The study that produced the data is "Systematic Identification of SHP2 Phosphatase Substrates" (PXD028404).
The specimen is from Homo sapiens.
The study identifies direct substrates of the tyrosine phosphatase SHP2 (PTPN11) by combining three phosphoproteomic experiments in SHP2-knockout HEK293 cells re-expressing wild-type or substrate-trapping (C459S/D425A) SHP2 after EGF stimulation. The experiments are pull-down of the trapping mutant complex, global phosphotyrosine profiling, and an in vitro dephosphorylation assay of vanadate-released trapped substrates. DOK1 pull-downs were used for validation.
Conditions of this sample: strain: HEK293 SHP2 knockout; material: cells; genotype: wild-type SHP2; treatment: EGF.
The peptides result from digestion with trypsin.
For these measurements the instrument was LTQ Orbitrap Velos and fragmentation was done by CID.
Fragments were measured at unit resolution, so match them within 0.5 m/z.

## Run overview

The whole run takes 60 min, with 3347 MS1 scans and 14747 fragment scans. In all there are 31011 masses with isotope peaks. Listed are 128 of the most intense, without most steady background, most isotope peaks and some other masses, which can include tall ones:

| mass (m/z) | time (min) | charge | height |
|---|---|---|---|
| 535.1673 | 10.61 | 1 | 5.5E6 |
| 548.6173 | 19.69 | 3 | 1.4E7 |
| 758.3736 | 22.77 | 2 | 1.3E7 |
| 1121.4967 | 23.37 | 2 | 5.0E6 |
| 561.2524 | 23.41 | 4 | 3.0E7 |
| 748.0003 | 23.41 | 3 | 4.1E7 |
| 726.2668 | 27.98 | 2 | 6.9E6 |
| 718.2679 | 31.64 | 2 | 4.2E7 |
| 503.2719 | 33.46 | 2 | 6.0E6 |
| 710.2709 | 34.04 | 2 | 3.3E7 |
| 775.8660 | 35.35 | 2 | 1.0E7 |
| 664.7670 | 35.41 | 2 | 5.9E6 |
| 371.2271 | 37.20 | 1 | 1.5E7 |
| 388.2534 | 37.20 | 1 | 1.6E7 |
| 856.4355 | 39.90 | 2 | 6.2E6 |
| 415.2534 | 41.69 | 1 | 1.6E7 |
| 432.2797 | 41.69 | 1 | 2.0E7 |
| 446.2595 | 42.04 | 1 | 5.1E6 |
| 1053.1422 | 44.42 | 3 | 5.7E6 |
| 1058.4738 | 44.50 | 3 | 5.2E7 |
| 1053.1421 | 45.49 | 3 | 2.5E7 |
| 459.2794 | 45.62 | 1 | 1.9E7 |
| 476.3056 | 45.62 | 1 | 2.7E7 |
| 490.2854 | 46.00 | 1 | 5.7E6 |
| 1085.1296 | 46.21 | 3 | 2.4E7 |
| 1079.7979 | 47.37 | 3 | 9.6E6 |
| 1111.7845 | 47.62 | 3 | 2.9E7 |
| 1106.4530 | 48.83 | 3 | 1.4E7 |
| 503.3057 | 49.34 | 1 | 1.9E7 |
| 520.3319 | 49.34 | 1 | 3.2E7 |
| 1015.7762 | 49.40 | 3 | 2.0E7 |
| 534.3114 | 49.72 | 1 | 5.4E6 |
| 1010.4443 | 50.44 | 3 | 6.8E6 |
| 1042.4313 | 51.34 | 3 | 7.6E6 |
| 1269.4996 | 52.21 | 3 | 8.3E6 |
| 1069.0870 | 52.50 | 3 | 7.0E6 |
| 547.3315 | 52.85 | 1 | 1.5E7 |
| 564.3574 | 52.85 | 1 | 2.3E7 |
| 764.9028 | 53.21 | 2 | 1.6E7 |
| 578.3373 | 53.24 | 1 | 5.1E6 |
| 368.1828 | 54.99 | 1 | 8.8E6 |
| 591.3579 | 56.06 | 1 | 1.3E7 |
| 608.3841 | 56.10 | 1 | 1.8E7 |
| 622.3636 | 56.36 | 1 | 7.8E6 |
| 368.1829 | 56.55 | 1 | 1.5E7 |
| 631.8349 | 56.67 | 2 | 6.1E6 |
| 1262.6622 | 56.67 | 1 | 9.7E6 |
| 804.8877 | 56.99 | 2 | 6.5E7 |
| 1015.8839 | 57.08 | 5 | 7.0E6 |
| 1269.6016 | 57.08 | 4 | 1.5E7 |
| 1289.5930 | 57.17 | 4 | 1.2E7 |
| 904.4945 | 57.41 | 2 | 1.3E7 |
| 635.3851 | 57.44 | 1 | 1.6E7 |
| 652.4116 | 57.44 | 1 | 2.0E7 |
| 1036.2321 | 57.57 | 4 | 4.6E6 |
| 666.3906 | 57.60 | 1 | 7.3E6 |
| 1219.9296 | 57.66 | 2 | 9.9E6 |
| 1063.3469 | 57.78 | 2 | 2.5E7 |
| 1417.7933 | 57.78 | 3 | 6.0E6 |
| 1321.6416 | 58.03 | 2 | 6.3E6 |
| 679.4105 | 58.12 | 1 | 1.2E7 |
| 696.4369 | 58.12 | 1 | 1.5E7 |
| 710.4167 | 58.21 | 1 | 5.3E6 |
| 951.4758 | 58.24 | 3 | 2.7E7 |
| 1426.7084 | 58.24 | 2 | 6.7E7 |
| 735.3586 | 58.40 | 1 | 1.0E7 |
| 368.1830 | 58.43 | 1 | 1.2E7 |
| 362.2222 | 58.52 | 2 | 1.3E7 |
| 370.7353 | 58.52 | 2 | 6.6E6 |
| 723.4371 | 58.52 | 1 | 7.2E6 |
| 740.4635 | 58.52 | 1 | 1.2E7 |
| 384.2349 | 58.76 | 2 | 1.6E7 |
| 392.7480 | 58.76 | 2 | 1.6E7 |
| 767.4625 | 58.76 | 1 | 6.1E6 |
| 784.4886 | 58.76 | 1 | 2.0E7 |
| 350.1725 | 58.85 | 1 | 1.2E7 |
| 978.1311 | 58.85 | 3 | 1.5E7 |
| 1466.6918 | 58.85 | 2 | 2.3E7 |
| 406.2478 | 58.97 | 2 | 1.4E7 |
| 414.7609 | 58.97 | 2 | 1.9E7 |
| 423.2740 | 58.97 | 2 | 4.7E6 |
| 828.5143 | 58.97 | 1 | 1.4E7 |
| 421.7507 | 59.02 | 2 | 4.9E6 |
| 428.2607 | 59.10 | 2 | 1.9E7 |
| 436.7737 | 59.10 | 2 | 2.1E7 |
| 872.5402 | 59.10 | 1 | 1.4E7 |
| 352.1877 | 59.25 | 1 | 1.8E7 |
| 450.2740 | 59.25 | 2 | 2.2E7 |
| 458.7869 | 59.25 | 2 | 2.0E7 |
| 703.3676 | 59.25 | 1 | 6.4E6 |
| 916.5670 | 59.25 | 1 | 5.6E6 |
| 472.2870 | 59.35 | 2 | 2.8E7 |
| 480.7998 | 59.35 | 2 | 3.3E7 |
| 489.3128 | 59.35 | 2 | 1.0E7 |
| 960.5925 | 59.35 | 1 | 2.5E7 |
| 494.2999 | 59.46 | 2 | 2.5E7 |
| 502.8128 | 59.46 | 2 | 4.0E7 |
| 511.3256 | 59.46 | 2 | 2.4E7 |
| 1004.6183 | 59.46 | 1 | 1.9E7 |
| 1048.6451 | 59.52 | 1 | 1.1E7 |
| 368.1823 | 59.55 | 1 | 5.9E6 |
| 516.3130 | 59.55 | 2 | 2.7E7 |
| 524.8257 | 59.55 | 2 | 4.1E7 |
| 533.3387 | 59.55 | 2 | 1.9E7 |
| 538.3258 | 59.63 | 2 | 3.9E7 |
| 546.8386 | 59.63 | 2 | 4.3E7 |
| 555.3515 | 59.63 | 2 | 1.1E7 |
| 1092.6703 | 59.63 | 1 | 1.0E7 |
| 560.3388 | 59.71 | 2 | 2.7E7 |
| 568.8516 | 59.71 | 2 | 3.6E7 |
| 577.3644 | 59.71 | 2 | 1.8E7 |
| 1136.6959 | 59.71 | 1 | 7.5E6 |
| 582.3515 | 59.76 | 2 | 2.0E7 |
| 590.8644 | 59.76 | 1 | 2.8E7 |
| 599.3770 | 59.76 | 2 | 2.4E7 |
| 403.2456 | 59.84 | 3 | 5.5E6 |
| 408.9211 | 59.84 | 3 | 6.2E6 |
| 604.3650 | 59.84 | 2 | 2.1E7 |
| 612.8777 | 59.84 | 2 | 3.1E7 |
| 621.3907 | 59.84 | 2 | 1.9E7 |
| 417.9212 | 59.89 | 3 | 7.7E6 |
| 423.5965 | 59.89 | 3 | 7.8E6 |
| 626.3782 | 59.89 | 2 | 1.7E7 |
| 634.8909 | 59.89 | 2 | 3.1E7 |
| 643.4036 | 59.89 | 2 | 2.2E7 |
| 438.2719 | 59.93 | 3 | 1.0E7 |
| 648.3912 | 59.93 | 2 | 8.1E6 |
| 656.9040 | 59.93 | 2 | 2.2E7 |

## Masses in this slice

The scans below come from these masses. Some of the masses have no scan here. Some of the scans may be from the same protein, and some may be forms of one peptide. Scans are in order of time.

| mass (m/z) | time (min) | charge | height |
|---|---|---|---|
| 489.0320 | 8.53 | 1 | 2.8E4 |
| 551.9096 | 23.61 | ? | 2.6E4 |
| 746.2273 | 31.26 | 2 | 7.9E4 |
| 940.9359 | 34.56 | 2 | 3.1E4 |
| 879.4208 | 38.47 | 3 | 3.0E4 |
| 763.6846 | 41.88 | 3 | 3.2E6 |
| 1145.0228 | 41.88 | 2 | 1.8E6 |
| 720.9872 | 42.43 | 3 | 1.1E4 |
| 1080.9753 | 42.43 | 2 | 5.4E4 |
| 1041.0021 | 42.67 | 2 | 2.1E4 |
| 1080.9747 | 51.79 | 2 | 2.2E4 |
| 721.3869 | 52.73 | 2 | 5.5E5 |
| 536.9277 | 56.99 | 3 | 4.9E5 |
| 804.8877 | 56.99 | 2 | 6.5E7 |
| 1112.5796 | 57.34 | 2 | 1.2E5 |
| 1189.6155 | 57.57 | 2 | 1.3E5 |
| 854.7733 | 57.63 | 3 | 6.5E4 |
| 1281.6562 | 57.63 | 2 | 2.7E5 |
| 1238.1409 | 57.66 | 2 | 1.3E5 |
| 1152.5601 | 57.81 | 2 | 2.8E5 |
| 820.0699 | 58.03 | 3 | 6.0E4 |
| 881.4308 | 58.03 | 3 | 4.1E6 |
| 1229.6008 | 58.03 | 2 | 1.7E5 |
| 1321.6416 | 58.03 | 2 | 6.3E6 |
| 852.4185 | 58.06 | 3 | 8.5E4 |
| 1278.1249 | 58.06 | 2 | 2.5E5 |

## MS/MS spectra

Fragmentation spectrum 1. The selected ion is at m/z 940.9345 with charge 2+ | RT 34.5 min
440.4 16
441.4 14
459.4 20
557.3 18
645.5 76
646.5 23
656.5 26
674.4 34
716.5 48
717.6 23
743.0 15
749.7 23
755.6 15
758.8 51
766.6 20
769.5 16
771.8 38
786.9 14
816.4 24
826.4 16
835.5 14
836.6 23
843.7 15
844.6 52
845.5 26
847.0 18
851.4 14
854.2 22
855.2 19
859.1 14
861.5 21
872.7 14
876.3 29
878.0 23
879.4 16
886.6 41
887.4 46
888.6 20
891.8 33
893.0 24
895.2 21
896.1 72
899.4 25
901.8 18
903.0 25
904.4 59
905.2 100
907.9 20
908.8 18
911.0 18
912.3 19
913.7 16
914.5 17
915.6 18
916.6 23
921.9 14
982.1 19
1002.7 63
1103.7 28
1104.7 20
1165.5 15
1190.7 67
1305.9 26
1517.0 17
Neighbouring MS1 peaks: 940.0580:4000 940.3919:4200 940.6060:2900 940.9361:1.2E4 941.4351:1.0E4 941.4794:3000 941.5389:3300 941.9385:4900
First choice: YSDPLDSTSAQAGEGVQR 0.99
Source protein: Docking protein 1 (DOK1, Q99704)
Assigned peaks:
440.4 16 unassigned
441.4 14 unassigned
459.4 20 y4
557.3 18 unassigned
645.5 76 y6
646.5 23 y6 M+1
656.5 26 unassigned
674.4 34 unassigned
716.5 48 y7
717.6 23 y7 M+1
743.0 15 unassigned
749.7 23 unassigned
755.6 15 unassigned
758.8 51 y15(2+)
766.6 20 unassigned
769.5 16 unassigned
771.8 38 unassigned
786.9 14 unassigned
816.4 24 unassigned
826.4 16 unassigned
835.5 14 unassigned
836.6 23 unassigned
843.7 15 unassigned
844.6 52 y8
845.5 26 y8 M+1
847.0 18 unassigned
851.4 14 a8
854.2 22 unassigned
855.2 19 unassigned
859.1 14 unassigned
861.5 21 b8-H2O
872.7 14 unassigned
876.3 29 unassigned
878.0 23 unassigned
879.4 16 b8
886.6 41 unassigned
887.4 46 unassigned
888.6 20 unassigned
891.8 33 unassigned
893.0 24 unassigned
895.2 21 unassigned
896.1 72 unassigned
899.4 25 unassigned
901.8 18 unassigned
903.0 25 unassigned
904.4 59 unassigned
905.2 100 unassigned
907.9 20 unassigned
908.8 18 unassigned
911.0 18 unassigned
912.3 19 unassigned
913.7 16 unassigned
914.5 17 unassigned
915.6 18 y9
916.6 23 unassigned
921.9 14 unassigned
982.1 19 unassigned
1002.7 63 y10
1103.7 28 y11
1104.7 20 y11 M+1
1165.5 15 b11
1190.7 67 y12
1305.9 26 y13
1517.0 17 unassigned

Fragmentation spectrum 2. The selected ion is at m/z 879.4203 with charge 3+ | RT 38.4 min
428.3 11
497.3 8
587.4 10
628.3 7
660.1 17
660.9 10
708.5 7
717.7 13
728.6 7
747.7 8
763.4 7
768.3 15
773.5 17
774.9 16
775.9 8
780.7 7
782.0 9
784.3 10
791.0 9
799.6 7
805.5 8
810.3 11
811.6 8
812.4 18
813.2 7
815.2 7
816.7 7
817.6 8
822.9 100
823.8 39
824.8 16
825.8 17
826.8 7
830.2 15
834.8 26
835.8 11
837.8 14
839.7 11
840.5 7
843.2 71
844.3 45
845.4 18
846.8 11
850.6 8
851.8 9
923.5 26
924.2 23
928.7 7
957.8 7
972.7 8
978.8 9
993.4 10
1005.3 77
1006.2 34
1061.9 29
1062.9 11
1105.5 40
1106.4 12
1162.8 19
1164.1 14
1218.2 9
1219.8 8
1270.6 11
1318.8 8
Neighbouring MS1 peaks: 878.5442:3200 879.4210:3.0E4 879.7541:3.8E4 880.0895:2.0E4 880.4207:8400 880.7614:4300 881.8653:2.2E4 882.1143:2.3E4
First choice: PSQDSLYSDPLDSTSAQAGEGVQRK 0.99
Source protein: Docking protein 1 (DOK1, Q99704)
Assigned peaks:
428.3 11 b4
497.3 8 b5-H2O or b9(2+)
587.4 10 y5
628.3 7 b6
660.1 17 y13(2+) or b12(2+)
660.9 10 unassigned
708.5 7 unassigned
717.7 13 y14(2+)
728.6 7 unassigned
747.7 8 unassigned
763.4 7 a7
768.3 15 unassigned
773.5 17 y7
774.9 16 unassigned
775.9 8 unassigned
780.7 7 unassigned
782.0 9 unassigned
784.3 10 unassigned
791.0 9 unassigned
799.6 7 unassigned
805.5 8 unassigned
810.3 11 unassigned
811.6 8 unassigned
812.4 18 unassigned
813.2 7 unassigned
815.2 7 unassigned
816.7 7 unassigned
817.6 8 unassigned
822.9 100 y16(2+)
823.8 39 unassigned
824.8 16 unassigned
825.8 17 unassigned
826.8 7 unassigned
830.2 15 unassigned
834.8 26 unassigned
835.8 11 unassigned
837.8 14 unassigned
839.7 11 unassigned
840.5 7 unassigned
843.2 71 unassigned
844.3 45 unassigned
845.4 18 unassigned
846.8 11 unassigned
850.6 8 unassigned
851.8 9 unassigned
923.5 26 y18(2+) or b18-H2O(2+)
924.2 23 unassigned
928.7 7 unassigned
957.8 7 unassigned
972.7 8 y9
978.8 9 unassigned
993.4 10 b9
1005.3 77 y19(2+)
1006.2 34 unassigned
1061.9 29 y20(2+)
1062.9 11 unassigned
1105.5 40 y21(2+)
1106.4 12 unassigned
1162.8 19 y22(2+)
1164.1 14 unassigned
1218.2 9 unassigned
1219.8 8 unassigned
1270.6 11 unassigned
1318.8 8 y13

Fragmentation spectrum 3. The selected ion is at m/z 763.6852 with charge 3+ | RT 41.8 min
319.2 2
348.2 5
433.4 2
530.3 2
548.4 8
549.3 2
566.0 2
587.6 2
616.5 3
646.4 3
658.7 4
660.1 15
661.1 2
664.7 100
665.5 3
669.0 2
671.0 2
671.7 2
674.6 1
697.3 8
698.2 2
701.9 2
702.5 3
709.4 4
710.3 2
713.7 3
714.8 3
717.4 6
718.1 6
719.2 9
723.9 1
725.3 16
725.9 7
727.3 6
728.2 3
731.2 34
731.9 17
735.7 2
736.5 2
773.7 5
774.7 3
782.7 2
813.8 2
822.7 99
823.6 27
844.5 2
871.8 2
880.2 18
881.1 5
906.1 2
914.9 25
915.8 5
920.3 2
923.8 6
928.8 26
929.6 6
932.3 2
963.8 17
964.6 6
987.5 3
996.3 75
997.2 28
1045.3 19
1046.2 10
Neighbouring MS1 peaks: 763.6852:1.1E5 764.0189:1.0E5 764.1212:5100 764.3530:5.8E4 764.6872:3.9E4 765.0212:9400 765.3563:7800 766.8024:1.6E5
Relative to scan 2, the neutral mass is about 347.21 Da lighter. Recurring here: that scan's y14(2+) and y16(2+). Shifted by that mass: that scan's b9 to 646.4 (b5 here).
First choice: SLYS[Phospho]DPLDSTSAQAGEGVQRK 0.85 / S[Phospho]LYSDPLDSTSAQAGEGVQRK 0.10
Source protein: Docking protein 1 (DOK1, Q99704)
Assigned peaks, taking the likeliest candidate:
319.2 2 unassigned
348.2 5 unassigned
433.4 2 unassigned
530.3 2 y4
548.4 8 unassigned
549.3 2 unassigned
566.0 2 y11(2+)
587.6 2 unassigned
616.5 3 y12(2+)
646.4 3 b5
658.7 4 unassigned
660.1 15 y13(2+)
661.1 2 unassigned
664.7 100 y19-H3PO4(3+)
665.5 3 unassigned
669.0 2 unassigned
671.0 2 unassigned
671.7 2 unassigned
674.6 1 unassigned
697.3 8 y19(3+)
698.2 2 unassigned
701.9 2 unassigned
702.5 3 unassigned
709.4 4 unassigned
710.3 2 unassigned
713.7 3 unassigned
714.8 3 unassigned
717.4 6 y14(2+)
718.1 6 unassigned
719.2 9 unassigned
723.9 1 unassigned
725.3 16 b6-H2O
725.9 7 unassigned
727.3 6 unassigned
728.2 3 unassigned
731.2 34 p-H3PO4(3+)
731.9 17 unassigned
735.7 2 unassigned
736.5 2 unassigned
773.7 5 unassigned
774.7 3 unassigned
782.7 2 unassigned
813.8 2 unassigned
822.7 99 y16(2+)
823.6 27 unassigned
844.5 2 unassigned
871.8 2 unassigned
880.2 18 y17(2+) or b17(2+)
881.1 5 unassigned
906.1 2 unassigned
914.9 25 y18-H3PO4(2+)
915.8 5 unassigned
920.3 2 unassigned
923.8 6 unassigned
928.8 26 unassigned
929.6 6 unassigned
932.3 2 unassigned
963.8 17 y18(2+)
964.6 6 unassigned
987.5 3 unassigned
996.3 75 y19-H3PO4(2+)
997.2 28 unassigned
1045.3 19 y19(2+)
1046.2 10 unassigned

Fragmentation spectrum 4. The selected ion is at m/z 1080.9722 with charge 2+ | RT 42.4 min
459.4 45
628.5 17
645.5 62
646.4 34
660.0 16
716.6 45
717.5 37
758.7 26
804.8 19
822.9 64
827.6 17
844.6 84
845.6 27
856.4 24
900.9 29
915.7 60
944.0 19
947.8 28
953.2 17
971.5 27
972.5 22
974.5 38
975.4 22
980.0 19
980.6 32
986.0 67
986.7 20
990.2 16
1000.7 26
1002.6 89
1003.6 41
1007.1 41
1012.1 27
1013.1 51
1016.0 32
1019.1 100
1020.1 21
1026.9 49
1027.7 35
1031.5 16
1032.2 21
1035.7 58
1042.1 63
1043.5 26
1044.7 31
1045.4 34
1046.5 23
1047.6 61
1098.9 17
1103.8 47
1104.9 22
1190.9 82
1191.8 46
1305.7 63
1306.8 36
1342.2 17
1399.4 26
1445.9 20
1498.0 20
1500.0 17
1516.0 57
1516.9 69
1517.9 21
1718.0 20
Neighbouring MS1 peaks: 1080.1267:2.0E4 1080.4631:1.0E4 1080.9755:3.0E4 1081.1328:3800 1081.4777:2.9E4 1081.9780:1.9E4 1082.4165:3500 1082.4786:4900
Relative to scan 1, this peptide measures about 280.08 Da heavier. Recurring here: scan 1's y7, y8, y9, y10, y11, y12, y13 and y15(2+). Moved by the same mass: scan 1's b11 to 1445.9 (b13 here).
First choice: SLY[Phospho]SDPLDSTSAQAGEGVQR 0.90
Source protein: Docking protein 1 (DOK1, Q99704)
Assigned peaks:
459.4 45 y4
628.5 17 b5-H2O or y6-NH3
645.5 62 y6
646.4 34 unassigned
660.0 16 unassigned
716.6 45 y7
717.5 37 unassigned
758.7 26 y15(2+)
804.8 19 unassigned
822.9 64 unassigned
827.6 17 y8-NH3
844.6 84 y8
845.6 27 y8 M+1
856.4 24 b7
900.9 29 unassigned
915.7 60 y9
944.0 19 unassigned
947.8 28 unassigned
953.2 17 unassigned
971.5 27 b8
972.5 22 unassigned
974.5 38 unassigned
975.4 22 unassigned
980.0 19 unassigned
980.6 32 unassigned
986.0 67 unassigned
986.7 20 unassigned
990.2 16 unassigned
1000.7 26 unassigned
1002.6 89 y10
1003.6 41 y10 M+1
1007.1 41 unassigned
1012.1 27 unassigned
1013.1 51 unassigned
1016.0 32 unassigned
1019.1 100 unassigned
1020.1 21 unassigned
1026.9 49 unassigned
1027.7 35 unassigned
1031.5 16 unassigned
1032.2 21 unassigned
1035.7 58 unassigned
1042.1 63 unassigned
1043.5 26 unassigned
1044.7 31 unassigned
1045.4 34 unassigned
1046.5 23 unassigned
1047.6 61 unassigned
1098.9 17 unassigned
1103.8 47 y11
1104.9 22 y11 M+1
1190.9 82 y12
1191.8 46 y12 M+1
1305.7 63 y13
1306.8 36 y13 M+1
1342.2 17 unassigned
1399.4 26 unassigned
1445.9 20 b13
1498.0 20 y15-H2O
1500.0 17 unassigned
1516.0 57 y15
1516.9 69 b14
1517.9 21 b14 M+1
1718.0 20 y17

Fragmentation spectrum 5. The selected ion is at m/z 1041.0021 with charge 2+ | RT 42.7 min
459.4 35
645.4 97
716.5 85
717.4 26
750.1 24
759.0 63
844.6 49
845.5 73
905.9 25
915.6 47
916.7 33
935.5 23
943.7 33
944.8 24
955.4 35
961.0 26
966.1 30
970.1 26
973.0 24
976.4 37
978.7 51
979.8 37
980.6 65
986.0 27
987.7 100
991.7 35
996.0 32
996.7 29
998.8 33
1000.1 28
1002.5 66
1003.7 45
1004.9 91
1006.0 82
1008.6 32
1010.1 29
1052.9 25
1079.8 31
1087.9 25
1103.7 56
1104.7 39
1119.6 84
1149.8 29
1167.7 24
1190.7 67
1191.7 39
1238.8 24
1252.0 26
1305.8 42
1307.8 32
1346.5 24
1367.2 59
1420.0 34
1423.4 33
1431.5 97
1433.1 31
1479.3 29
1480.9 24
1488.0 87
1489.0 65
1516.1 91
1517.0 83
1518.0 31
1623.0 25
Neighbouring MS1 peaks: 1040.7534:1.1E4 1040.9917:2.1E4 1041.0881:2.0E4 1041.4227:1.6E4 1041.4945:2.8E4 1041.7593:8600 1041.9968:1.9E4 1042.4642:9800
Compared with scan 4, the neutral mass is about 79.94 Da lighter. Recurring here: scan 4's y4, y7, y8, y9, y10, y11, y12 and y13.
First choice: SLYSDPLDSTSAQAGEGVQR 0.90
Source protein: Docking protein 1 (DOK1, Q99704)
Assigned peaks:
459.4 35 y4
645.4 97 y6 or b6-H2O
716.5 85 y7
717.4 26 y7 M+1
750.1 24 unassigned
759.0 63 unassigned
844.6 49 y8
845.5 73 unassigned
905.9 25 unassigned
915.6 47 y9
916.7 33 y9 M+1
935.5 23 unassigned
943.7 33 unassigned
944.8 24 unassigned
955.4 35 unassigned
961.0 26 unassigned
966.1 30 unassigned
970.1 26 unassigned
973.0 24 unassigned
976.4 37 unassigned
978.7 51 b9
979.8 37 b9 M+1
980.6 65 unassigned
986.0 27 unassigned
987.7 100 unassigned
991.7 35 unassigned
996.0 32 unassigned
996.7 29 unassigned
998.8 33 unassigned
1000.1 28 unassigned
1002.5 66 y10
1003.7 45 y10 M+1
1004.9 91 unassigned
1006.0 82 unassigned
1008.6 32 unassigned
1010.1 29 unassigned
1052.9 25 unassigned
1079.8 31 unassigned
1087.9 25 unassigned
1103.7 56 y11
1104.7 39 y11 M+1
1119.6 84 unassigned
1149.8 29 unassigned
1167.7 24 unassigned
1190.7 67 y12
1191.7 39 y12 M+1
1238.8 24 unassigned
1252.0 26 unassigned
1305.8 42 y13
1307.8 32 unassigned
1346.5 24 unassigned
1367.2 59 unassigned
1420.0 34 unassigned
1423.4 33 unassigned
1431.5 97 unassigned
1433.1 31 unassigned
1479.3 29 unassigned
1480.9 24 unassigned
1488.0 87 unassigned
1489.0 65 unassigned
1516.1 91 unassigned
1517.0 83 unassigned
1518.0 31 unassigned
1623.0 25 b16

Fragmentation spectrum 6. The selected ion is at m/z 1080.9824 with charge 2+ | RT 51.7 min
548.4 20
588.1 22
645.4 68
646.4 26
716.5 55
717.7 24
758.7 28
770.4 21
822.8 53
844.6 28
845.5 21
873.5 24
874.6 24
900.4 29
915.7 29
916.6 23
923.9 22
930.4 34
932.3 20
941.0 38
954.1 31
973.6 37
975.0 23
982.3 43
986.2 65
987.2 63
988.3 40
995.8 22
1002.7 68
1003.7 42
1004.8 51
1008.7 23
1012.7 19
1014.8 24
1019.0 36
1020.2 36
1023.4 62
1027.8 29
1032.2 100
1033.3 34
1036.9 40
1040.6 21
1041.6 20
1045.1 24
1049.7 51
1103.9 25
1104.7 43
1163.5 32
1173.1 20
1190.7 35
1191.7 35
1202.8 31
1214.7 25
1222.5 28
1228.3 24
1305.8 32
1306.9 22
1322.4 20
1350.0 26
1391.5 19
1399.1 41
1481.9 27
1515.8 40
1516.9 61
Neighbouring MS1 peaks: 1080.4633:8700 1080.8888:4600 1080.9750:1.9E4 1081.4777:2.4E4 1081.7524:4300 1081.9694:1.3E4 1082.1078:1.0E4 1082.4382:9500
The same precursor as scan 4, but 9 min later. A modification may sit on another residue here, which would move the fragments between the two sites. Recurring here: scan 4's y7, y8, y9, y10, y12, y13, y15 and y15(2+).
First choice: S[Phospho]LYSDPLDSTSAQAGEGVQR 0.80 / SLYS[Phospho]DPLDSTSAQAGEGVQR 0.20
Source protein: Docking protein 1 (DOK1, Q99704)
Assigned peaks, taking the likeliest candidate:
548.4 20 b5-H3PO4
588.1 22 unassigned
645.4 68 y6 or b6-H3PO4
646.4 26 unassigned
716.5 55 y7
717.7 24 y7 M+1
758.7 28 y15(2+)
770.4 21 unassigned
822.8 53 unassigned
844.6 28 y8
845.5 21 unassigned
873.5 24 b8-H3PO4
874.6 24 unassigned
900.4 29 unassigned
915.7 29 y9
916.6 23 unassigned
923.9 22 unassigned
930.4 34 unassigned
932.3 20 unassigned
941.0 38 y18(2+)
954.1 31 unassigned
973.6 37 unassigned
975.0 23 unassigned
982.3 43 unassigned
986.2 65 unassigned
987.2 63 unassigned
988.3 40 unassigned
995.8 22 unassigned
1002.7 68 y10
1003.7 42 y10 M+1
1004.8 51 unassigned
1008.7 23 unassigned
1012.7 19 unassigned
1014.8 24 unassigned
1019.0 36 unassigned
1020.2 36 unassigned
1023.4 62 unassigned
1027.8 29 unassigned
1032.2 100 p-H3PO4(2+)
1033.3 34 unassigned
1036.9 40 unassigned
1040.6 21 b9-H2O
1041.6 20 unassigned
1045.1 24 unassigned
1049.7 51 unassigned
1103.9 25 unassigned
1104.7 43 unassigned
1163.5 32 unassigned
1173.1 20 unassigned
1190.7 35 y12
1191.7 35 unassigned
1202.8 31 unassigned
1214.7 25 unassigned
1222.5 28 unassigned
1228.3 24 unassigned
1305.8 32 y13
1306.9 22 y13 M+1
1322.4 20 unassigned
1350.0 26 unassigned
1391.5 19 unassigned
1399.1 41 unassigned
1481.9 27 unassigned
1515.8 40 y15
1516.9 61 unassigned

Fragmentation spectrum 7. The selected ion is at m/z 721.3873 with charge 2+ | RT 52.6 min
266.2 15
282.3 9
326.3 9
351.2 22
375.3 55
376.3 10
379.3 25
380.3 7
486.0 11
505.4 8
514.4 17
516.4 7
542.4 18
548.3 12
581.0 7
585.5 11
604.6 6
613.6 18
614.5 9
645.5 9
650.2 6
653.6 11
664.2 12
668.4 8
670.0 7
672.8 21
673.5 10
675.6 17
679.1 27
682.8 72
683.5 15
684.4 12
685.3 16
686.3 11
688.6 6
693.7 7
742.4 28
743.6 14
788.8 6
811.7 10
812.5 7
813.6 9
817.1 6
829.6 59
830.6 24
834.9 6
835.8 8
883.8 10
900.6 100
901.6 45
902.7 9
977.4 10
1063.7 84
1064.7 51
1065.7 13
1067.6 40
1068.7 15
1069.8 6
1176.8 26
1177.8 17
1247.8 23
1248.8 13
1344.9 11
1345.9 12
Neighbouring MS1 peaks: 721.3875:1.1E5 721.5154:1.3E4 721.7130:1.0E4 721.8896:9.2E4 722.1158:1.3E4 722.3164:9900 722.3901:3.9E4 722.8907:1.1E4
First choice: PPALYAEPLDSLR 0.99
Source protein: Docking protein 1 (DOK1, Q99704)
Assigned peaks:
266.2 15 b3
282.3 9 unassigned
326.3 9 unassigned
351.2 22 unassigned
375.3 55 y3
376.3 10 y3 M+1
379.3 25 b4
380.3 7 b4 M+1
486.0 11 unassigned
505.4 8 unassigned
514.4 17 a5
516.4 7 unassigned
542.4 18 b5
548.3 12 unassigned
581.0 7 unassigned
585.5 11 unassigned
604.6 6 unassigned
613.6 18 b6
614.5 9 b6 M+1
645.5 9 unassigned
650.2 6 unassigned
653.6 11 unassigned
664.2 12 unassigned
668.4 8 unassigned
670.0 7 unassigned
672.8 21 unassigned
673.5 10 unassigned
675.6 17 unassigned
679.1 27 unassigned
682.8 72 unassigned
683.5 15 y6-NH3
684.4 12 unassigned
685.3 16 unassigned
686.3 11 unassigned
688.6 6 unassigned
693.7 7 unassigned
742.4 28 b7
743.6 14 b7 M+1
788.8 6 unassigned
811.7 10 unassigned
812.5 7 unassigned
813.6 9 unassigned
817.1 6 unassigned
829.6 59 y7
830.6 24 y7 M+1
834.9 6 unassigned
835.8 8 unassigned
883.8 10 unassigned
900.6 100 y8
901.6 45 y8 M+1
902.7 9 unassigned
977.4 10 unassigned
1063.7 84 y9
1064.7 51 y9 M+1
1065.7 13 unassigned
1067.6 40 b10
1068.7 15 b10 M+1
1069.8 6 unassigned
1176.8 26 y10
1177.8 17 y10 M+1
1247.8 23 y11
1248.8 13 y11 M+1
1344.9 11 y12
1345.9 12 unassigned

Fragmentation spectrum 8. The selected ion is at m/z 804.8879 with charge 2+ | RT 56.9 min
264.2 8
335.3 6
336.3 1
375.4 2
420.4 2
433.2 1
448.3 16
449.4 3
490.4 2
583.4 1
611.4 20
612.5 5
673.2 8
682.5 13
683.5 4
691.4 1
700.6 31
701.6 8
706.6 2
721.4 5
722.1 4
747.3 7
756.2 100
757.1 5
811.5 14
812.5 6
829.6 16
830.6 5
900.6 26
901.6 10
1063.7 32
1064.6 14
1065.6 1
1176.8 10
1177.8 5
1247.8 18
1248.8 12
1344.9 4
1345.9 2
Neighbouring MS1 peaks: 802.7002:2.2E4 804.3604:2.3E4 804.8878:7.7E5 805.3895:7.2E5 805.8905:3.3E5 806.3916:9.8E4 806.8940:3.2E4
Relative to scan 7, the neutral mass is about 167.00 Da heavier. The peaks in common include that scan's y3, y7, y8, y9, y10, y11 and y12. Shifted by that mass: that scan's b3 to 433.2 (b4 here).
First choice: S[Phospho]PPALYAEPLDSLR 0.99
Source protein: Docking protein 1 (DOK1, Q99704)
Assigned peaks:
264.2 8 b3-H3PO4
335.3 6 b4-H3PO4
336.3 1 unassigned
375.4 2 y3
420.4 2 unassigned
433.2 1 b4
448.3 16 b5-H3PO4
449.4 3 b5-H3PO4 M+1
490.4 2 y4
583.4 1 unassigned
611.4 20 b6-H3PO4
612.5 5 b6-H3PO4 M+1
673.2 8 y12(2+)
682.5 13 b7-H3PO4 or y6-H2O
683.5 4 unassigned
691.4 1 b6-H2O
700.6 31 y6
701.6 8 y6 M+1
706.6 2 unassigned
721.4 5 y13(2+)
722.1 4 unassigned
747.3 7 unassigned
756.2 100 p-H3PO4(2+)
757.1 5 unassigned
811.5 14 b8-H3PO4
812.5 6 unassigned
829.6 16 y7
830.6 5 y7 M+1
900.6 26 y8
901.6 10 y8 M+1
1063.7 32 y9
1064.6 14 y9 M+1
1065.6 1 unassigned
1176.8 10 y10
1177.8 5 y10 M+1
1247.8 18 y11
1248.8 12 y11 M+1
1344.9 4 y12
1345.9 2 y12 M+1

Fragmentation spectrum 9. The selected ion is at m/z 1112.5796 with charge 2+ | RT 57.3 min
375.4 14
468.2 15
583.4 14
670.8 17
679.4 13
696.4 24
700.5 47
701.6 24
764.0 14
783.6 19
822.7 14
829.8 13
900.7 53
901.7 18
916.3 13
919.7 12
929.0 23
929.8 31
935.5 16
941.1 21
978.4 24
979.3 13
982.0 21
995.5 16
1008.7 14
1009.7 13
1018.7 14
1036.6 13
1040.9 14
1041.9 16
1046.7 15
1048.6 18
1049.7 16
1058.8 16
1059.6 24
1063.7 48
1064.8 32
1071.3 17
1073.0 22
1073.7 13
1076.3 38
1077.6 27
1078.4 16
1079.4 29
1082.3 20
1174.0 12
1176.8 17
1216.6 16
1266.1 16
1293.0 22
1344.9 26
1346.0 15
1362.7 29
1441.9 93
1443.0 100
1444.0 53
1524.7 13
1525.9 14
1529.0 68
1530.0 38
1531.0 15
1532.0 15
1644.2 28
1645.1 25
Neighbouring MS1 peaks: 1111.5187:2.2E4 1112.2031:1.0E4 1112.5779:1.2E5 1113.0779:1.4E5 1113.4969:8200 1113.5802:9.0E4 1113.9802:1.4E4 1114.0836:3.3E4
Relative to scan 7, the neutral mass is about 782.38 Da heavier. The peaks in common include scan 7's y3, y8, y9, y10 and y12. Moved by the same mass: scan 7's b3 to 1048.6 (b10 here).
First choice: PQELLDSPPALYAEPLDSLR 0.99
Source protein: Docking protein 1 (DOK1, Q99704)
Assigned peaks:
375.4 14 y3
468.2 15 unassigned
583.4 14 unassigned
670.8 17 unassigned
679.4 13 b6-NH3
696.4 24 b6
700.5 47 y6
701.6 24 y6 M+1
764.0 14 unassigned
783.6 19 b7
822.7 14 y15(2+)
829.8 13 unassigned
900.7 53 y8
901.7 18 y8 M+1
916.3 13 unassigned
919.7 12 unassigned
929.0 23 unassigned
929.8 31 unassigned
935.5 16 unassigned
941.1 21 unassigned
978.4 24 unassigned
979.3 13 unassigned
982.0 21 unassigned
995.5 16 unassigned
1008.7 14 unassigned
1009.7 13 unassigned
1018.7 14 unassigned
1036.6 13 unassigned
1040.9 14 unassigned
1041.9 16 unassigned
1046.7 15 y9-NH3
1048.6 18 b10
1049.7 16 unassigned
1058.8 16 unassigned
1059.6 24 unassigned
1063.7 48 y9
1064.8 32 y9 M+1
1071.3 17 unassigned
1073.0 22 unassigned
1073.7 13 unassigned
1076.3 38 unassigned
1077.6 27 unassigned
1078.4 16 unassigned
1079.4 29 unassigned
1082.3 20 unassigned
1174.0 12 unassigned
1176.8 17 y10
1216.6 16 unassigned
1266.1 16 unassigned
1293.0 22 unassigned
1344.9 26 y12
1346.0 15 y12 M+1
1362.7 29 unassigned
1441.9 93 y13
1443.0 100 y13 M+1
1444.0 53 unassigned
1524.7 13 unassigned
1525.9 14 unassigned
1529.0 68 y14
1530.0 38 y14 M+1
1531.0 15 unassigned
1532.0 15 unassigned
1644.2 28 unassigned
1645.1 25 unassigned

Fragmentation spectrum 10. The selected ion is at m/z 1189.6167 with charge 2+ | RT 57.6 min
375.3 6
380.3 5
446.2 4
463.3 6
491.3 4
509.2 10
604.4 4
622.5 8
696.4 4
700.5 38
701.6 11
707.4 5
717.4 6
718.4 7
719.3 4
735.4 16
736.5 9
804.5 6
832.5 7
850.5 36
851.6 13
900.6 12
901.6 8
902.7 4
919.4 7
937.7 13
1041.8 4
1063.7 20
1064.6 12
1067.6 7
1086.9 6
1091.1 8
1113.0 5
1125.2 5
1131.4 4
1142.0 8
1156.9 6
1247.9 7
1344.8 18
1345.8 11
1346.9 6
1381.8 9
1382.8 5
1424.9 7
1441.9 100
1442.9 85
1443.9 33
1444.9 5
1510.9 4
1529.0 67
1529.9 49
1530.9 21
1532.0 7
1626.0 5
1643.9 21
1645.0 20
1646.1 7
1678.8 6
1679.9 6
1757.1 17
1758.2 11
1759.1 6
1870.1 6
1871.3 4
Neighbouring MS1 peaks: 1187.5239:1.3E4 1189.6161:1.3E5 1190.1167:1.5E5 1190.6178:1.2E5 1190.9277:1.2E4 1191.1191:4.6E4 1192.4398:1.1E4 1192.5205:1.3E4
Compared with scan 9, this peptide measures about 154.07 Da heavier. Shared peaks include scan 9's y3, y6, y8, y9, y12, y13 and y14. Moved by the same mass: scan 9's b6 to 850.5 (b8 here), b7 to 937.7 (b9 here).
First choice: PGPQELLDSPPALYAEPLDSLR 0.99
Source protein: Docking protein 1 (DOK1, Q99704)
Assigned peaks:
375.3 6 y3
380.3 5 b4
446.2 4 unassigned
463.3 6 unassigned
491.3 4 b5-H2O
509.2 10 b5
604.4 4 b6-H2O
622.5 8 b6
696.4 4 unassigned
700.5 38 y6
701.6 11 y6 M+1
707.4 5 a7
717.4 6 b7-H2O
718.4 7 b7-NH3
719.3 4 b7-NH3 M+1
735.4 16 b7
736.5 9 b7 M+1
804.5 6 unassigned
832.5 7 b8-H2O
850.5 36 b8
851.6 13 b8 M+1
900.6 12 y8
901.6 8 y8 M+1
902.7 4 unassigned
919.4 7 unassigned
937.7 13 b9
1041.8 4 unassigned
1063.7 20 y9
1064.6 12 y9 M+1
1067.6 7 unassigned
1086.9 6 unassigned
1091.1 8 unassigned
1113.0 5 unassigned
1125.2 5 unassigned
1131.4 4 unassigned
1142.0 8 unassigned
1156.9 6 unassigned
1247.9 7 y11
1344.8 18 y12
1345.8 11 y12 M+1
1346.9 6 unassigned
1381.8 9 unassigned
1382.8 5 unassigned
1424.9 7 y13-NH3
1441.9 100 y13
1442.9 85 y13 M+1
1443.9 33 unassigned
1444.9 5 unassigned
1510.9 4 y14-H2O
1529.0 67 y14
1529.9 49 y14 M+1
1530.9 21 unassigned
1532.0 7 unassigned
1626.0 5 y15-H2O
1643.9 21 y15
1645.0 20 y15 M+1
1646.1 7 unassigned
1678.8 6 b16
1679.9 6 b16 M+1
1757.1 17 y16
1758.2 11 y16 M+1
1759.1 6 unassigned
1870.1 6 y17
1871.3 4 y17 M+1

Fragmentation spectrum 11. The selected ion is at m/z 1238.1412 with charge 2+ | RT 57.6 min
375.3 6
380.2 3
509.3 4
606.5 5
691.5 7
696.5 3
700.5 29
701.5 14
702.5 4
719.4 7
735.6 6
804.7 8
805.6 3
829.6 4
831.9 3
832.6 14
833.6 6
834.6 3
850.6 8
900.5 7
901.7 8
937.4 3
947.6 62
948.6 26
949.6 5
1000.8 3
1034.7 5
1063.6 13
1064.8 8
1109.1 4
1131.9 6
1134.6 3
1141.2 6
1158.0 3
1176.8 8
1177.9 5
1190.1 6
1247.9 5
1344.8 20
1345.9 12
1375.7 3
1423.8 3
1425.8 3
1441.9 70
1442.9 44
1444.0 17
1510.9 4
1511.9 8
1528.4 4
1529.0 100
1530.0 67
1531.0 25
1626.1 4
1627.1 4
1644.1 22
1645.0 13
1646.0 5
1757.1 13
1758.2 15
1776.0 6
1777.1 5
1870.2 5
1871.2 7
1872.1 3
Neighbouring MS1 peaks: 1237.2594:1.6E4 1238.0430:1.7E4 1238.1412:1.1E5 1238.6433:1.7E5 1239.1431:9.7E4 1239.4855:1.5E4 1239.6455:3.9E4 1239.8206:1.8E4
Against scan 10, the neutral mass is about 97.05 Da heavier. The peaks in common include scan 10's y9, y11, y12, y13, y14, y15, y16 and y17. Moved by the same mass: that scan's b5 to 606.5 (b6 here), b6 to 719.4 (b7 here), b7 to 832.6 (b8 here), b8 to 947.6 (b9 here), b9 to 1034.7 (b10 here).
First choice: PPGPQELLDSPPALYAEPLDSLR 0.99
Source protein: Docking protein 1 (DOK1, Q99704)
Assigned peaks:
375.3 6 y3
380.2 3 unassigned
509.3 4 unassigned
606.5 5 b6
691.5 7 a7
696.5 3 unassigned
700.5 29 y6
701.5 14 unassigned
702.5 4 unassigned
719.4 7 b7
735.6 6 unassigned
804.7 8 a8
805.6 3 unassigned
829.6 4 y7
831.9 3 unassigned
832.6 14 b8
833.6 6 b8 M+1
834.6 3 unassigned
850.6 8 unassigned
900.5 7 y8
901.7 8 unassigned
937.4 3 unassigned
947.6 62 b9
948.6 26 b9 M+1
949.6 5 unassigned
1000.8 3 unassigned
1034.7 5 b10
1063.6 13 y9
1064.8 8 y9 M+1
1109.1 4 unassigned
1131.9 6 unassigned
1134.6 3 unassigned
1141.2 6 y21(2+)
1158.0 3 unassigned
1176.8 8 y10
1177.9 5 y10 M+1
1190.1 6 unassigned
1247.9 5 y11
1344.8 20 y12
1345.9 12 y12 M+1
1375.7 3 unassigned
1423.8 3 y13-H2O
1425.8 3 unassigned
1441.9 70 y13
1442.9 44 y13 M+1
1444.0 17 unassigned
1510.9 4 y14-H2O
1511.9 8 y14-NH3
1528.4 4 unassigned
1529.0 100 y14
1530.0 67 y14 M+1
1531.0 25 unassigned
1626.1 4 y15-H2O
1627.1 4 unassigned
1644.1 22 y15
1645.0 13 y15 M+1
1646.0 5 unassigned
1757.1 13 y16
1758.2 15 y16 M+1
1776.0 6 b17
1777.1 5 b17 M+1
1870.2 5 y17
1871.2 7 y17 M+1
1872.1 3 unassigned

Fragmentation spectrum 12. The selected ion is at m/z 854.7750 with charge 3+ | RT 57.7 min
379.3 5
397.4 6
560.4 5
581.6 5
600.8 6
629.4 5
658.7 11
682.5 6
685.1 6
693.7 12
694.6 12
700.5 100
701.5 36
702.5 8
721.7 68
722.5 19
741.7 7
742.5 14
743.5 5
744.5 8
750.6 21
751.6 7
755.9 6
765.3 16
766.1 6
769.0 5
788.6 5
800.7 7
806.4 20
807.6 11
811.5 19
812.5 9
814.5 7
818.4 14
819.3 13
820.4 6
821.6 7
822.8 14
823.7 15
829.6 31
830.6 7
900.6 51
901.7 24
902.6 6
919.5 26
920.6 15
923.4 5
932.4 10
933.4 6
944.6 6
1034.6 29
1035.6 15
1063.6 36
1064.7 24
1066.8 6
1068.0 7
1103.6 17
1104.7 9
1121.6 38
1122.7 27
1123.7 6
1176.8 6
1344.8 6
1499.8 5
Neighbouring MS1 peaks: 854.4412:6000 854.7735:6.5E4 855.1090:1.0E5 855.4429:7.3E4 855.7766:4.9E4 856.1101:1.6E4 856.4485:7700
Compared with scan 11, the neutral mass is about 87.04 Da heavier. The two peak together, so the shorter may have broken off the longer in the ion source. The peaks in common include scan 11's y6, y7, y8, y9, y10 and y12. Moved by the same mass: scan 11's b7 to 806.4 (b8 here), b8 to 919.5 (b9 here), b9 to 1034.6 (b10 here), b10 to 1121.6 (b11 here).
First choice: SPPGPQELLDSPPALYAEPLDSLR 0.90
Source protein: Docking protein 1 (DOK1, Q99704)
Assigned peaks:
379.3 5 unassigned
397.4 6 unassigned
560.4 5 unassigned
581.6 5 unassigned
600.8 6 unassigned
629.4 5 unassigned
658.7 11 b13(2+)
682.5 6 y6-H2O
685.1 6 unassigned
693.7 12 b14(2+)
694.6 12 unassigned
700.5 100 y6
701.5 36 y6 M+1
702.5 8 unassigned
721.7 68 y13(2+)
722.5 19 unassigned
741.7 7 b15-H2O(2+)
742.5 14 unassigned
743.5 5 unassigned
744.5 8 unassigned
750.6 21 b15(2+)
751.6 7 unassigned
755.9 6 unassigned
765.3 16 y14(2+)
766.1 6 unassigned
769.0 5 unassigned
788.6 5 unassigned
800.7 7 unassigned
806.4 20 b8
807.6 11 b8 M+1
811.5 19 y7-H2O
812.5 9 unassigned
814.5 7 unassigned
818.4 14 unassigned
819.3 13 unassigned
820.4 6 unassigned
821.6 7 unassigned
822.8 14 unassigned
823.7 15 unassigned
829.6 31 y7
830.6 7 y7 M+1
900.6 51 y8
901.7 24 y8 M+1
902.6 6 unassigned
919.5 26 b9
920.6 15 b9 M+1
923.4 5 unassigned
932.4 10 b18(2+)
933.4 6 unassigned
944.6 6 unassigned
1034.6 29 b10
1035.6 15 b10 M+1
1063.6 36 y9
1064.7 24 y9 M+1
1066.8 6 unassigned
1068.0 7 unassigned
1103.6 17 b11-H2O or y20-H2O(2+)
1104.7 9 unassigned
1121.6 38 b11
1122.7 27 b11 M+1
1123.7 6 unassigned
1176.8 6 y10
1344.8 6 y12
1499.8 5 b15

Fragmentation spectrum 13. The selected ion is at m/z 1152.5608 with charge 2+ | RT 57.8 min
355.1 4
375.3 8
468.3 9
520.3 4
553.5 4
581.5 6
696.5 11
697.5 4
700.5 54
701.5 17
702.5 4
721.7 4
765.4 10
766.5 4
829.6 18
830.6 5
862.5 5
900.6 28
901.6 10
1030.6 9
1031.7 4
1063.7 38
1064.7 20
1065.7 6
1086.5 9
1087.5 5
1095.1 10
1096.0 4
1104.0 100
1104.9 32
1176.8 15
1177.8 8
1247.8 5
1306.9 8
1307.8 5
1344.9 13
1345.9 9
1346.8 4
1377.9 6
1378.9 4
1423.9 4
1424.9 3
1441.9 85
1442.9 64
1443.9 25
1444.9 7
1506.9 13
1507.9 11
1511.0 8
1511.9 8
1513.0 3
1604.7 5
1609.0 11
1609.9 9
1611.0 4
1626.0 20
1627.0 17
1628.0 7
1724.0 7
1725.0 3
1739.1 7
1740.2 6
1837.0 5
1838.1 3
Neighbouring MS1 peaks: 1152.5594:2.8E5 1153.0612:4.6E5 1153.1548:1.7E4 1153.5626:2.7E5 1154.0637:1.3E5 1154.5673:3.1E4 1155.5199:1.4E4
Compared with scan 9, the neutral mass is about 79.96 Da heavier. The peaks in common include that scan's b6, y3, y6, y8, y9, y10, y12 and y13. Moved by the same mass: scan 9's y14 to 1609.0.
First choice: PQELLDS[Phospho]PPALYAEPLDSLR 0.99
Source protein: Docking protein 1 (DOK1, Q99704)
Assigned peaks:
355.1 4 unassigned
375.3 8 y3
468.3 9 b4
520.3 4 unassigned
553.5 4 a5
581.5 6 b5
696.5 11 b6
697.5 4 b6 M+1
700.5 54 y6
701.5 17 y6 M+1
702.5 4 unassigned
721.7 4 y13(2+)
765.4 10 b7-H3PO4
766.5 4 b7-H3PO4 M+1
829.6 18 y7
830.6 5 y7 M+1
862.5 5 b8-H3PO4
900.6 28 y8
901.6 10 y8 M+1
1030.6 9 b10-H3PO4
1031.7 4 b10-H3PO4 M+1
1063.7 38 y9
1064.7 20 y9 M+1
1065.7 6 unassigned
1086.5 9 unassigned
1087.5 5 unassigned
1095.1 10 unassigned
1096.0 4 unassigned
1104.0 100 p-H3PO4(2+)
1104.9 32 unassigned
1176.8 15 y10
1177.8 8 y10 M+1
1247.8 5 y11
1306.9 8 b12-H3PO4
1307.8 5 b12-H3PO4 M+1
1344.9 13 y12
1345.9 9 y12 M+1
1346.8 4 unassigned
1377.9 6 b13-H3PO4
1378.9 4 b13-H3PO4 M+1
1423.9 4 y13-H2O
1424.9 3 unassigned
1441.9 85 y13
1442.9 64 y13 M+1
1443.9 25 unassigned
1444.9 7 unassigned
1506.9 13 b14-H3PO4
1507.9 11 b14-H3PO4 M+1
1511.0 8 y14-H3PO4
1511.9 8 y14-H3PO4 M+1
1513.0 3 unassigned
1604.7 5 b14
1609.0 11 y14
1609.9 9 y14 M+1
1611.0 4 unassigned
1626.0 20 y15-H3PO4
1627.0 17 y15-H3PO4 M+1
1628.0 7 unassigned
1724.0 7 y15
1725.0 3 y15 M+1
1739.1 7 y16-H3PO4
1740.2 6 y16-H3PO4 M+1
1837.0 5 y16
1838.1 3 y16 M+1

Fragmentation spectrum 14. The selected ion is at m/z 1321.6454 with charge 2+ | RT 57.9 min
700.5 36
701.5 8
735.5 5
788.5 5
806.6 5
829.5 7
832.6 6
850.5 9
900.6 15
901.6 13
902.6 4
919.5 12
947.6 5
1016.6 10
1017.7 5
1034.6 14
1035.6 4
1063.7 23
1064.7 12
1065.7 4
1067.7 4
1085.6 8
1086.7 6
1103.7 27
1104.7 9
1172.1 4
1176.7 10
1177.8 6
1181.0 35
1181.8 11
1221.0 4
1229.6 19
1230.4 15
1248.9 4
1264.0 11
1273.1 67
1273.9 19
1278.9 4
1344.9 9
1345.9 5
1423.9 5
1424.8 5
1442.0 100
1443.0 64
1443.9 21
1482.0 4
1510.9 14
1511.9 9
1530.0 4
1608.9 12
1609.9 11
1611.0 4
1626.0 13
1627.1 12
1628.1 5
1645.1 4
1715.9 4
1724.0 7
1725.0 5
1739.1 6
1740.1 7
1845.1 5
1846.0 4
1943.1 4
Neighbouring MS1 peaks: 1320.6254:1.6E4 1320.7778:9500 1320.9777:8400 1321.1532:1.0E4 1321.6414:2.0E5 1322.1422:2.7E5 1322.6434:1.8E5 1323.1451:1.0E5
Compared with scan 12, this peptide measures about 79.97 Da heavier. The peaks in common include scan 12's b9, b10, y6, y7, y8, y9, y10 and y12.
First choice: SPPGPQELLDS[Phospho]PPALYAEPLDSLR 0.98
Source protein: Docking protein 1 (DOK1, Q99704)
Assigned peaks:
700.5 36 y6
701.5 8 y6 M+1
735.5 5 unassigned
788.5 5 b8-H2O
806.6 5 b8
829.5 7 y7
832.6 6 unassigned
850.5 9 unassigned
900.6 15 y8
901.6 13 unassigned
902.6 4 unassigned
919.5 12 b9
947.6 5 unassigned
1016.6 10 b10-H2O
1017.7 5 unassigned
1034.6 14 b10
1035.6 4 b10 M+1
1063.7 23 y9
1064.7 12 y9 M+1
1065.7 4 unassigned
1067.7 4 unassigned
1085.6 8 unassigned
1086.7 6 unassigned
1103.7 27 b11-H3PO4
1104.7 9 b11-H3PO4 M+1
1172.1 4 unassigned
1176.7 10 y10
1177.8 6 y10 M+1
1181.0 35 y21(2+) or y22-H3PO4(2+)
1181.8 11 unassigned
1221.0 4 unassigned
1229.6 19 unassigned
1230.4 15 unassigned
1248.9 4 unassigned
1264.0 11 unassigned
1273.1 67 p-H3PO4(2+)
1273.9 19 unassigned
1278.9 4 unassigned
1344.9 9 y12
1345.9 5 y12 M+1
1423.9 5 y13-H2O
1424.8 5 unassigned
1442.0 100 y13
1443.0 64 y13 M+1
1443.9 21 unassigned
1482.0 4 b15-H3PO4
1510.9 14 y14-H3PO4
1511.9 9 y14-H3PO4 M+1
1530.0 4 unassigned
1608.9 12 y14
1609.9 11 y14 M+1
1611.0 4 unassigned
1626.0 13 y15-H3PO4
1627.1 12 y15-H3PO4 M+1
1628.1 5 unassigned
1645.1 4 b16-H3PO4
1715.9 4 b17-H3PO4
1724.0 7 y15
1725.0 5 unassigned
1739.1 6 y16-H3PO4
1740.1 7 y16-H3PO4 M+1
1845.1 5 b18-H3PO4
1846.0 4 b18-H3PO4 M+1
1943.1 4 b18

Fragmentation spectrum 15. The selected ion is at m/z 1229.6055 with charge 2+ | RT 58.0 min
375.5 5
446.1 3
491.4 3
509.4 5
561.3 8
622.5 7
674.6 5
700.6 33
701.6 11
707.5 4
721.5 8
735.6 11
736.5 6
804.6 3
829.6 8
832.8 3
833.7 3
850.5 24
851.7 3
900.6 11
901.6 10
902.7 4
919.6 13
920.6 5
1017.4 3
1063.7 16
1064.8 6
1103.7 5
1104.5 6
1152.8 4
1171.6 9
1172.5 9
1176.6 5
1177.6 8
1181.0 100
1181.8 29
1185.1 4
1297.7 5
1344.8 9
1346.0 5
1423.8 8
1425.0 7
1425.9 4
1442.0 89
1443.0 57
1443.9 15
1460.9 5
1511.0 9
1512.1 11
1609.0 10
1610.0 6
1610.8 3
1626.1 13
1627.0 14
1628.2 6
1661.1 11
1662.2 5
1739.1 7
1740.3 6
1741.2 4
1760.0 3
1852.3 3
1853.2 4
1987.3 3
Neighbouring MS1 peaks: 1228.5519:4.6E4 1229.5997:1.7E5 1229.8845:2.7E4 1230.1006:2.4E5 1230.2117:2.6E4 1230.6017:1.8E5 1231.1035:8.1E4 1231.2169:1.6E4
Compared with scan 10, the neutral mass is about 79.98 Da heavier. The peaks in common include that scan's b7, b8, y3, y6, y8, y9, y12 and y13. Moved by the same mass: scan 10's b9 to 1017.4, y14 to 1609.0.
First choice: PGPQELLDS[Phospho]PPALYAEPLDSLR 0.99
Source protein: Docking protein 1 (DOK1, Q99704)
Assigned peaks:
375.5 5 y3
446.1 3 unassigned
491.4 3 b5-H2O
509.4 5 b5
561.3 8 unassigned
622.5 7 b6
674.6 5 unassigned
700.6 33 y6
701.6 11 y6 M+1
707.5 4 a7
721.5 8 y13(2+)
735.6 11 b7
736.5 6 b7 M+1
804.6 3 unassigned
829.6 8 y7
832.8 3 unassigned
833.7 3 unassigned
850.5 24 b8
851.7 3 b8 M+1
900.6 11 y8
901.6 10 unassigned
902.7 4 unassigned
919.6 13 b9-H3PO4
920.6 5 b9-H3PO4 M+1
1017.4 3 b9
1063.7 16 y9
1064.8 6 y9 M+1
1103.7 5 y20-H3PO4(2+)
1104.5 6 unassigned
1152.8 4 y20(2+)
1171.6 9 unassigned
1172.5 9 y21-H2O(2+)
1176.6 5 unassigned
1177.6 8 unassigned
1181.0 100 p-H3PO4(2+)
1181.8 29 unassigned
1185.1 4 unassigned
1297.7 5 b13-H3PO4
1344.8 9 y12
1346.0 5 y12 M+1
1423.8 8 y13-H2O
1425.0 7 unassigned
1425.9 4 unassigned
1442.0 89 y13
1443.0 57 y13 M+1
1443.9 15 unassigned
1460.9 5 b14-H3PO4
1511.0 9 y14-H3PO4
1512.1 11 unassigned
1609.0 10 y14
1610.0 6 y14 M+1
1610.8 3 unassigned
1626.1 13 y15-H3PO4
1627.0 14 y15-H3PO4 M+1
1628.2 6 unassigned
1661.1 11 b16-H3PO4
1662.2 5 b16-H3PO4 M+1
1739.1 7 y16-H3PO4
1740.3 6 y16-H3PO4 M+1
1741.2 4 unassigned
1760.0 3 unassigned
1852.3 3 unassigned
1853.2 4 unassigned
1987.3 3 unassigned

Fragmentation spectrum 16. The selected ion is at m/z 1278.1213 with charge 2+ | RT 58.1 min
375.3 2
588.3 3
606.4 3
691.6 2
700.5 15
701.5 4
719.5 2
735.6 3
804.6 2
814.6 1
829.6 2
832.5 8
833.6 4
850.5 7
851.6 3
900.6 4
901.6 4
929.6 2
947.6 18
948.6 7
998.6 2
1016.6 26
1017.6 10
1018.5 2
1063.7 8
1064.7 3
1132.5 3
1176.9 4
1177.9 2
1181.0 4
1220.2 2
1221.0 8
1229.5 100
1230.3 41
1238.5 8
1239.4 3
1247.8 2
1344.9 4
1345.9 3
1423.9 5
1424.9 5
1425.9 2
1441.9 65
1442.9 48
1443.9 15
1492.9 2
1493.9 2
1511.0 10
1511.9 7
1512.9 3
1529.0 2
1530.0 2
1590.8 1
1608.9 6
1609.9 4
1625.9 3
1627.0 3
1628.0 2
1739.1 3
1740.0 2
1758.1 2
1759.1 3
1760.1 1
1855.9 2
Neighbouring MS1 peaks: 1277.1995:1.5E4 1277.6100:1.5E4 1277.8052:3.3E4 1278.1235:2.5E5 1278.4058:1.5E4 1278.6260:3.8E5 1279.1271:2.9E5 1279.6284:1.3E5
Relative to scan 11, the neutral mass is about 79.96 Da heavier. The peaks in common include that scan's y3, y6, y7, y8, y9, y10, y12 and y13. Moved by the same mass: scan 11's b17 to 1855.9, y14 to 1608.9.
First choice: PPGPQELLDS[Phospho]PPALYAEPLDSLR 0.99
Source protein: Docking protein 1 (DOK1, Q99704)
Assigned peaks:
375.3 2 y3
588.3 3 b6-H2O
606.4 3 b6
691.6 2 unassigned
700.5 15 y6
701.5 4 unassigned
719.5 2 b7
735.6 3 unassigned
804.6 2 a8
814.6 1 b8-H2O
829.6 2 y7
832.5 8 b8
833.6 4 b8 M+1
850.5 7 unassigned
851.6 3 unassigned
900.6 4 y8
901.6 4 unassigned
929.6 2 b9-H2O
947.6 18 b9
948.6 7 b9 M+1
998.6 2 unassigned
1016.6 26 b10-H3PO4
1017.6 10 b10-H3PO4 M+1
1018.5 2 unassigned
1063.7 8 y9
1064.7 3 y9 M+1
1132.5 3 unassigned
1176.9 4 y10
1177.9 2 y10 M+1
1181.0 4 unassigned
1220.2 2 unassigned
1221.0 8 y22-H2O(2+)
1229.5 100 p-H3PO4(2+)
1230.3 41 unassigned
1238.5 8 unassigned
1239.4 3 unassigned
1247.8 2 unassigned
1344.9 4 y12
1345.9 3 y12 M+1
1423.9 5 y13-H2O
1424.9 5 unassigned
1425.9 2 unassigned
1441.9 65 y13
1442.9 48 y13 M+1
1443.9 15 unassigned
1492.9 2 b14
1493.9 2 b14 M+1
1511.0 10 y14-H3PO4
1511.9 7 y14-H3PO4 M+1
1512.9 3 unassigned
1529.0 2 unassigned
1530.0 2 unassigned
1590.8 1 y14-H2O
1608.9 6 y14
1609.9 4 y14 M+1
1625.9 3 y15-H3PO4
1627.0 3 y15-H3PO4 M+1
1628.0 2 unassigned
1739.1 3 y16-H3PO4
1740.0 2 y16-H3PO4 M+1
1758.1 2 b17-H3PO4
1759.1 3 b17-H3PO4 M+1
1760.1 1 unassigned
1855.9 2 b17

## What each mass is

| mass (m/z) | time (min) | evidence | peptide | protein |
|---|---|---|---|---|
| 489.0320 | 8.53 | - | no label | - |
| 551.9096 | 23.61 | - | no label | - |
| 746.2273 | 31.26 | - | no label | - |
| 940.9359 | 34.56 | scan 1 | YSDPLDSTSAQAGEGVQR | DOK1 |
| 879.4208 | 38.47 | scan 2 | PSQDSLYSDPLDSTSAQAGEGVQRK | DOK1 |
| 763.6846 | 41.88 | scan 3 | SLYS[Phospho]DPLDSTSAQAGEGVQRK (site uncertain) | DOK1 |
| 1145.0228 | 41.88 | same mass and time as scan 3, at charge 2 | SLYS[Phospho]DPLDSTSAQAGEGVQRK (site uncertain) | DOK1 |
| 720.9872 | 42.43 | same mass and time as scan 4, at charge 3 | SLY[Phospho]SDPLDSTSAQAGEGVQR | DOK1 |
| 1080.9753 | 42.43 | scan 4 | SLY[Phospho]SDPLDSTSAQAGEGVQR | DOK1 |
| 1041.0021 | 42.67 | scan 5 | SLYSDPLDSTSAQAGEGVQR | DOK1 |
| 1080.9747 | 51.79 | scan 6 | S[Phospho]LYSDPLDSTSAQAGEGVQR (site uncertain) | DOK1 |
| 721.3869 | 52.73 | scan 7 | PPALYAEPLDSLR | DOK1 |
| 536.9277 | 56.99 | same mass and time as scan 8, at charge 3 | S[Phospho]PPALYAEPLDSLR | DOK1 |
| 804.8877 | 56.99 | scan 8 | S[Phospho]PPALYAEPLDSLR | DOK1 |
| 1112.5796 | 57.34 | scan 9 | PQELLDSPPALYAEPLDSLR | DOK1 |
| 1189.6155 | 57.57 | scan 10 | PGPQELLDSPPALYAEPLDSLR | DOK1 |
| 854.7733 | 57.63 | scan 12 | SPPGPQELLDSPPALYAEPLDSLR | DOK1 |
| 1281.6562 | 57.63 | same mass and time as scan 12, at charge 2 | SPPGPQELLDSPPALYAEPLDSLR | DOK1 |
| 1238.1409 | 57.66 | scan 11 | PPGPQELLDSPPALYAEPLDSLR | DOK1 |
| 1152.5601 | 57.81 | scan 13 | PQELLDS[Phospho]PPALYAEPLDSLR | DOK1 |
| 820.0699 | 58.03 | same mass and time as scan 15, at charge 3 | PGPQELLDS[Phospho]PPALYAEPLDSLR | DOK1 |
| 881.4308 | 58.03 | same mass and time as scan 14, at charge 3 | SPPGPQELLDS[Phospho]PPALYAEPLDSLR | DOK1 |
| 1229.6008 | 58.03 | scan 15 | PGPQELLDS[Phospho]PPALYAEPLDSLR | DOK1 |
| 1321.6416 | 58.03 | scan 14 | SPPGPQELLDS[Phospho]PPALYAEPLDSLR | DOK1 |
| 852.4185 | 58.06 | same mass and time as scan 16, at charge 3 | PPGPQELLDS[Phospho]PPALYAEPLDSLR | DOK1 |
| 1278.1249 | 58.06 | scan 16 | PPGPQELLDS[Phospho]PPALYAEPLDSLR | DOK1 |

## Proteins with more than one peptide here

- Scans 1, 2, 3, 4, 5, 6, 7, 8, 9, 10, 11, 12, 13, 14, 15 and 16: 10 peptides of Docking protein 1 (DOK1, Q99704). These scans cover residues 281-304 and 309-333 of its 481 residues.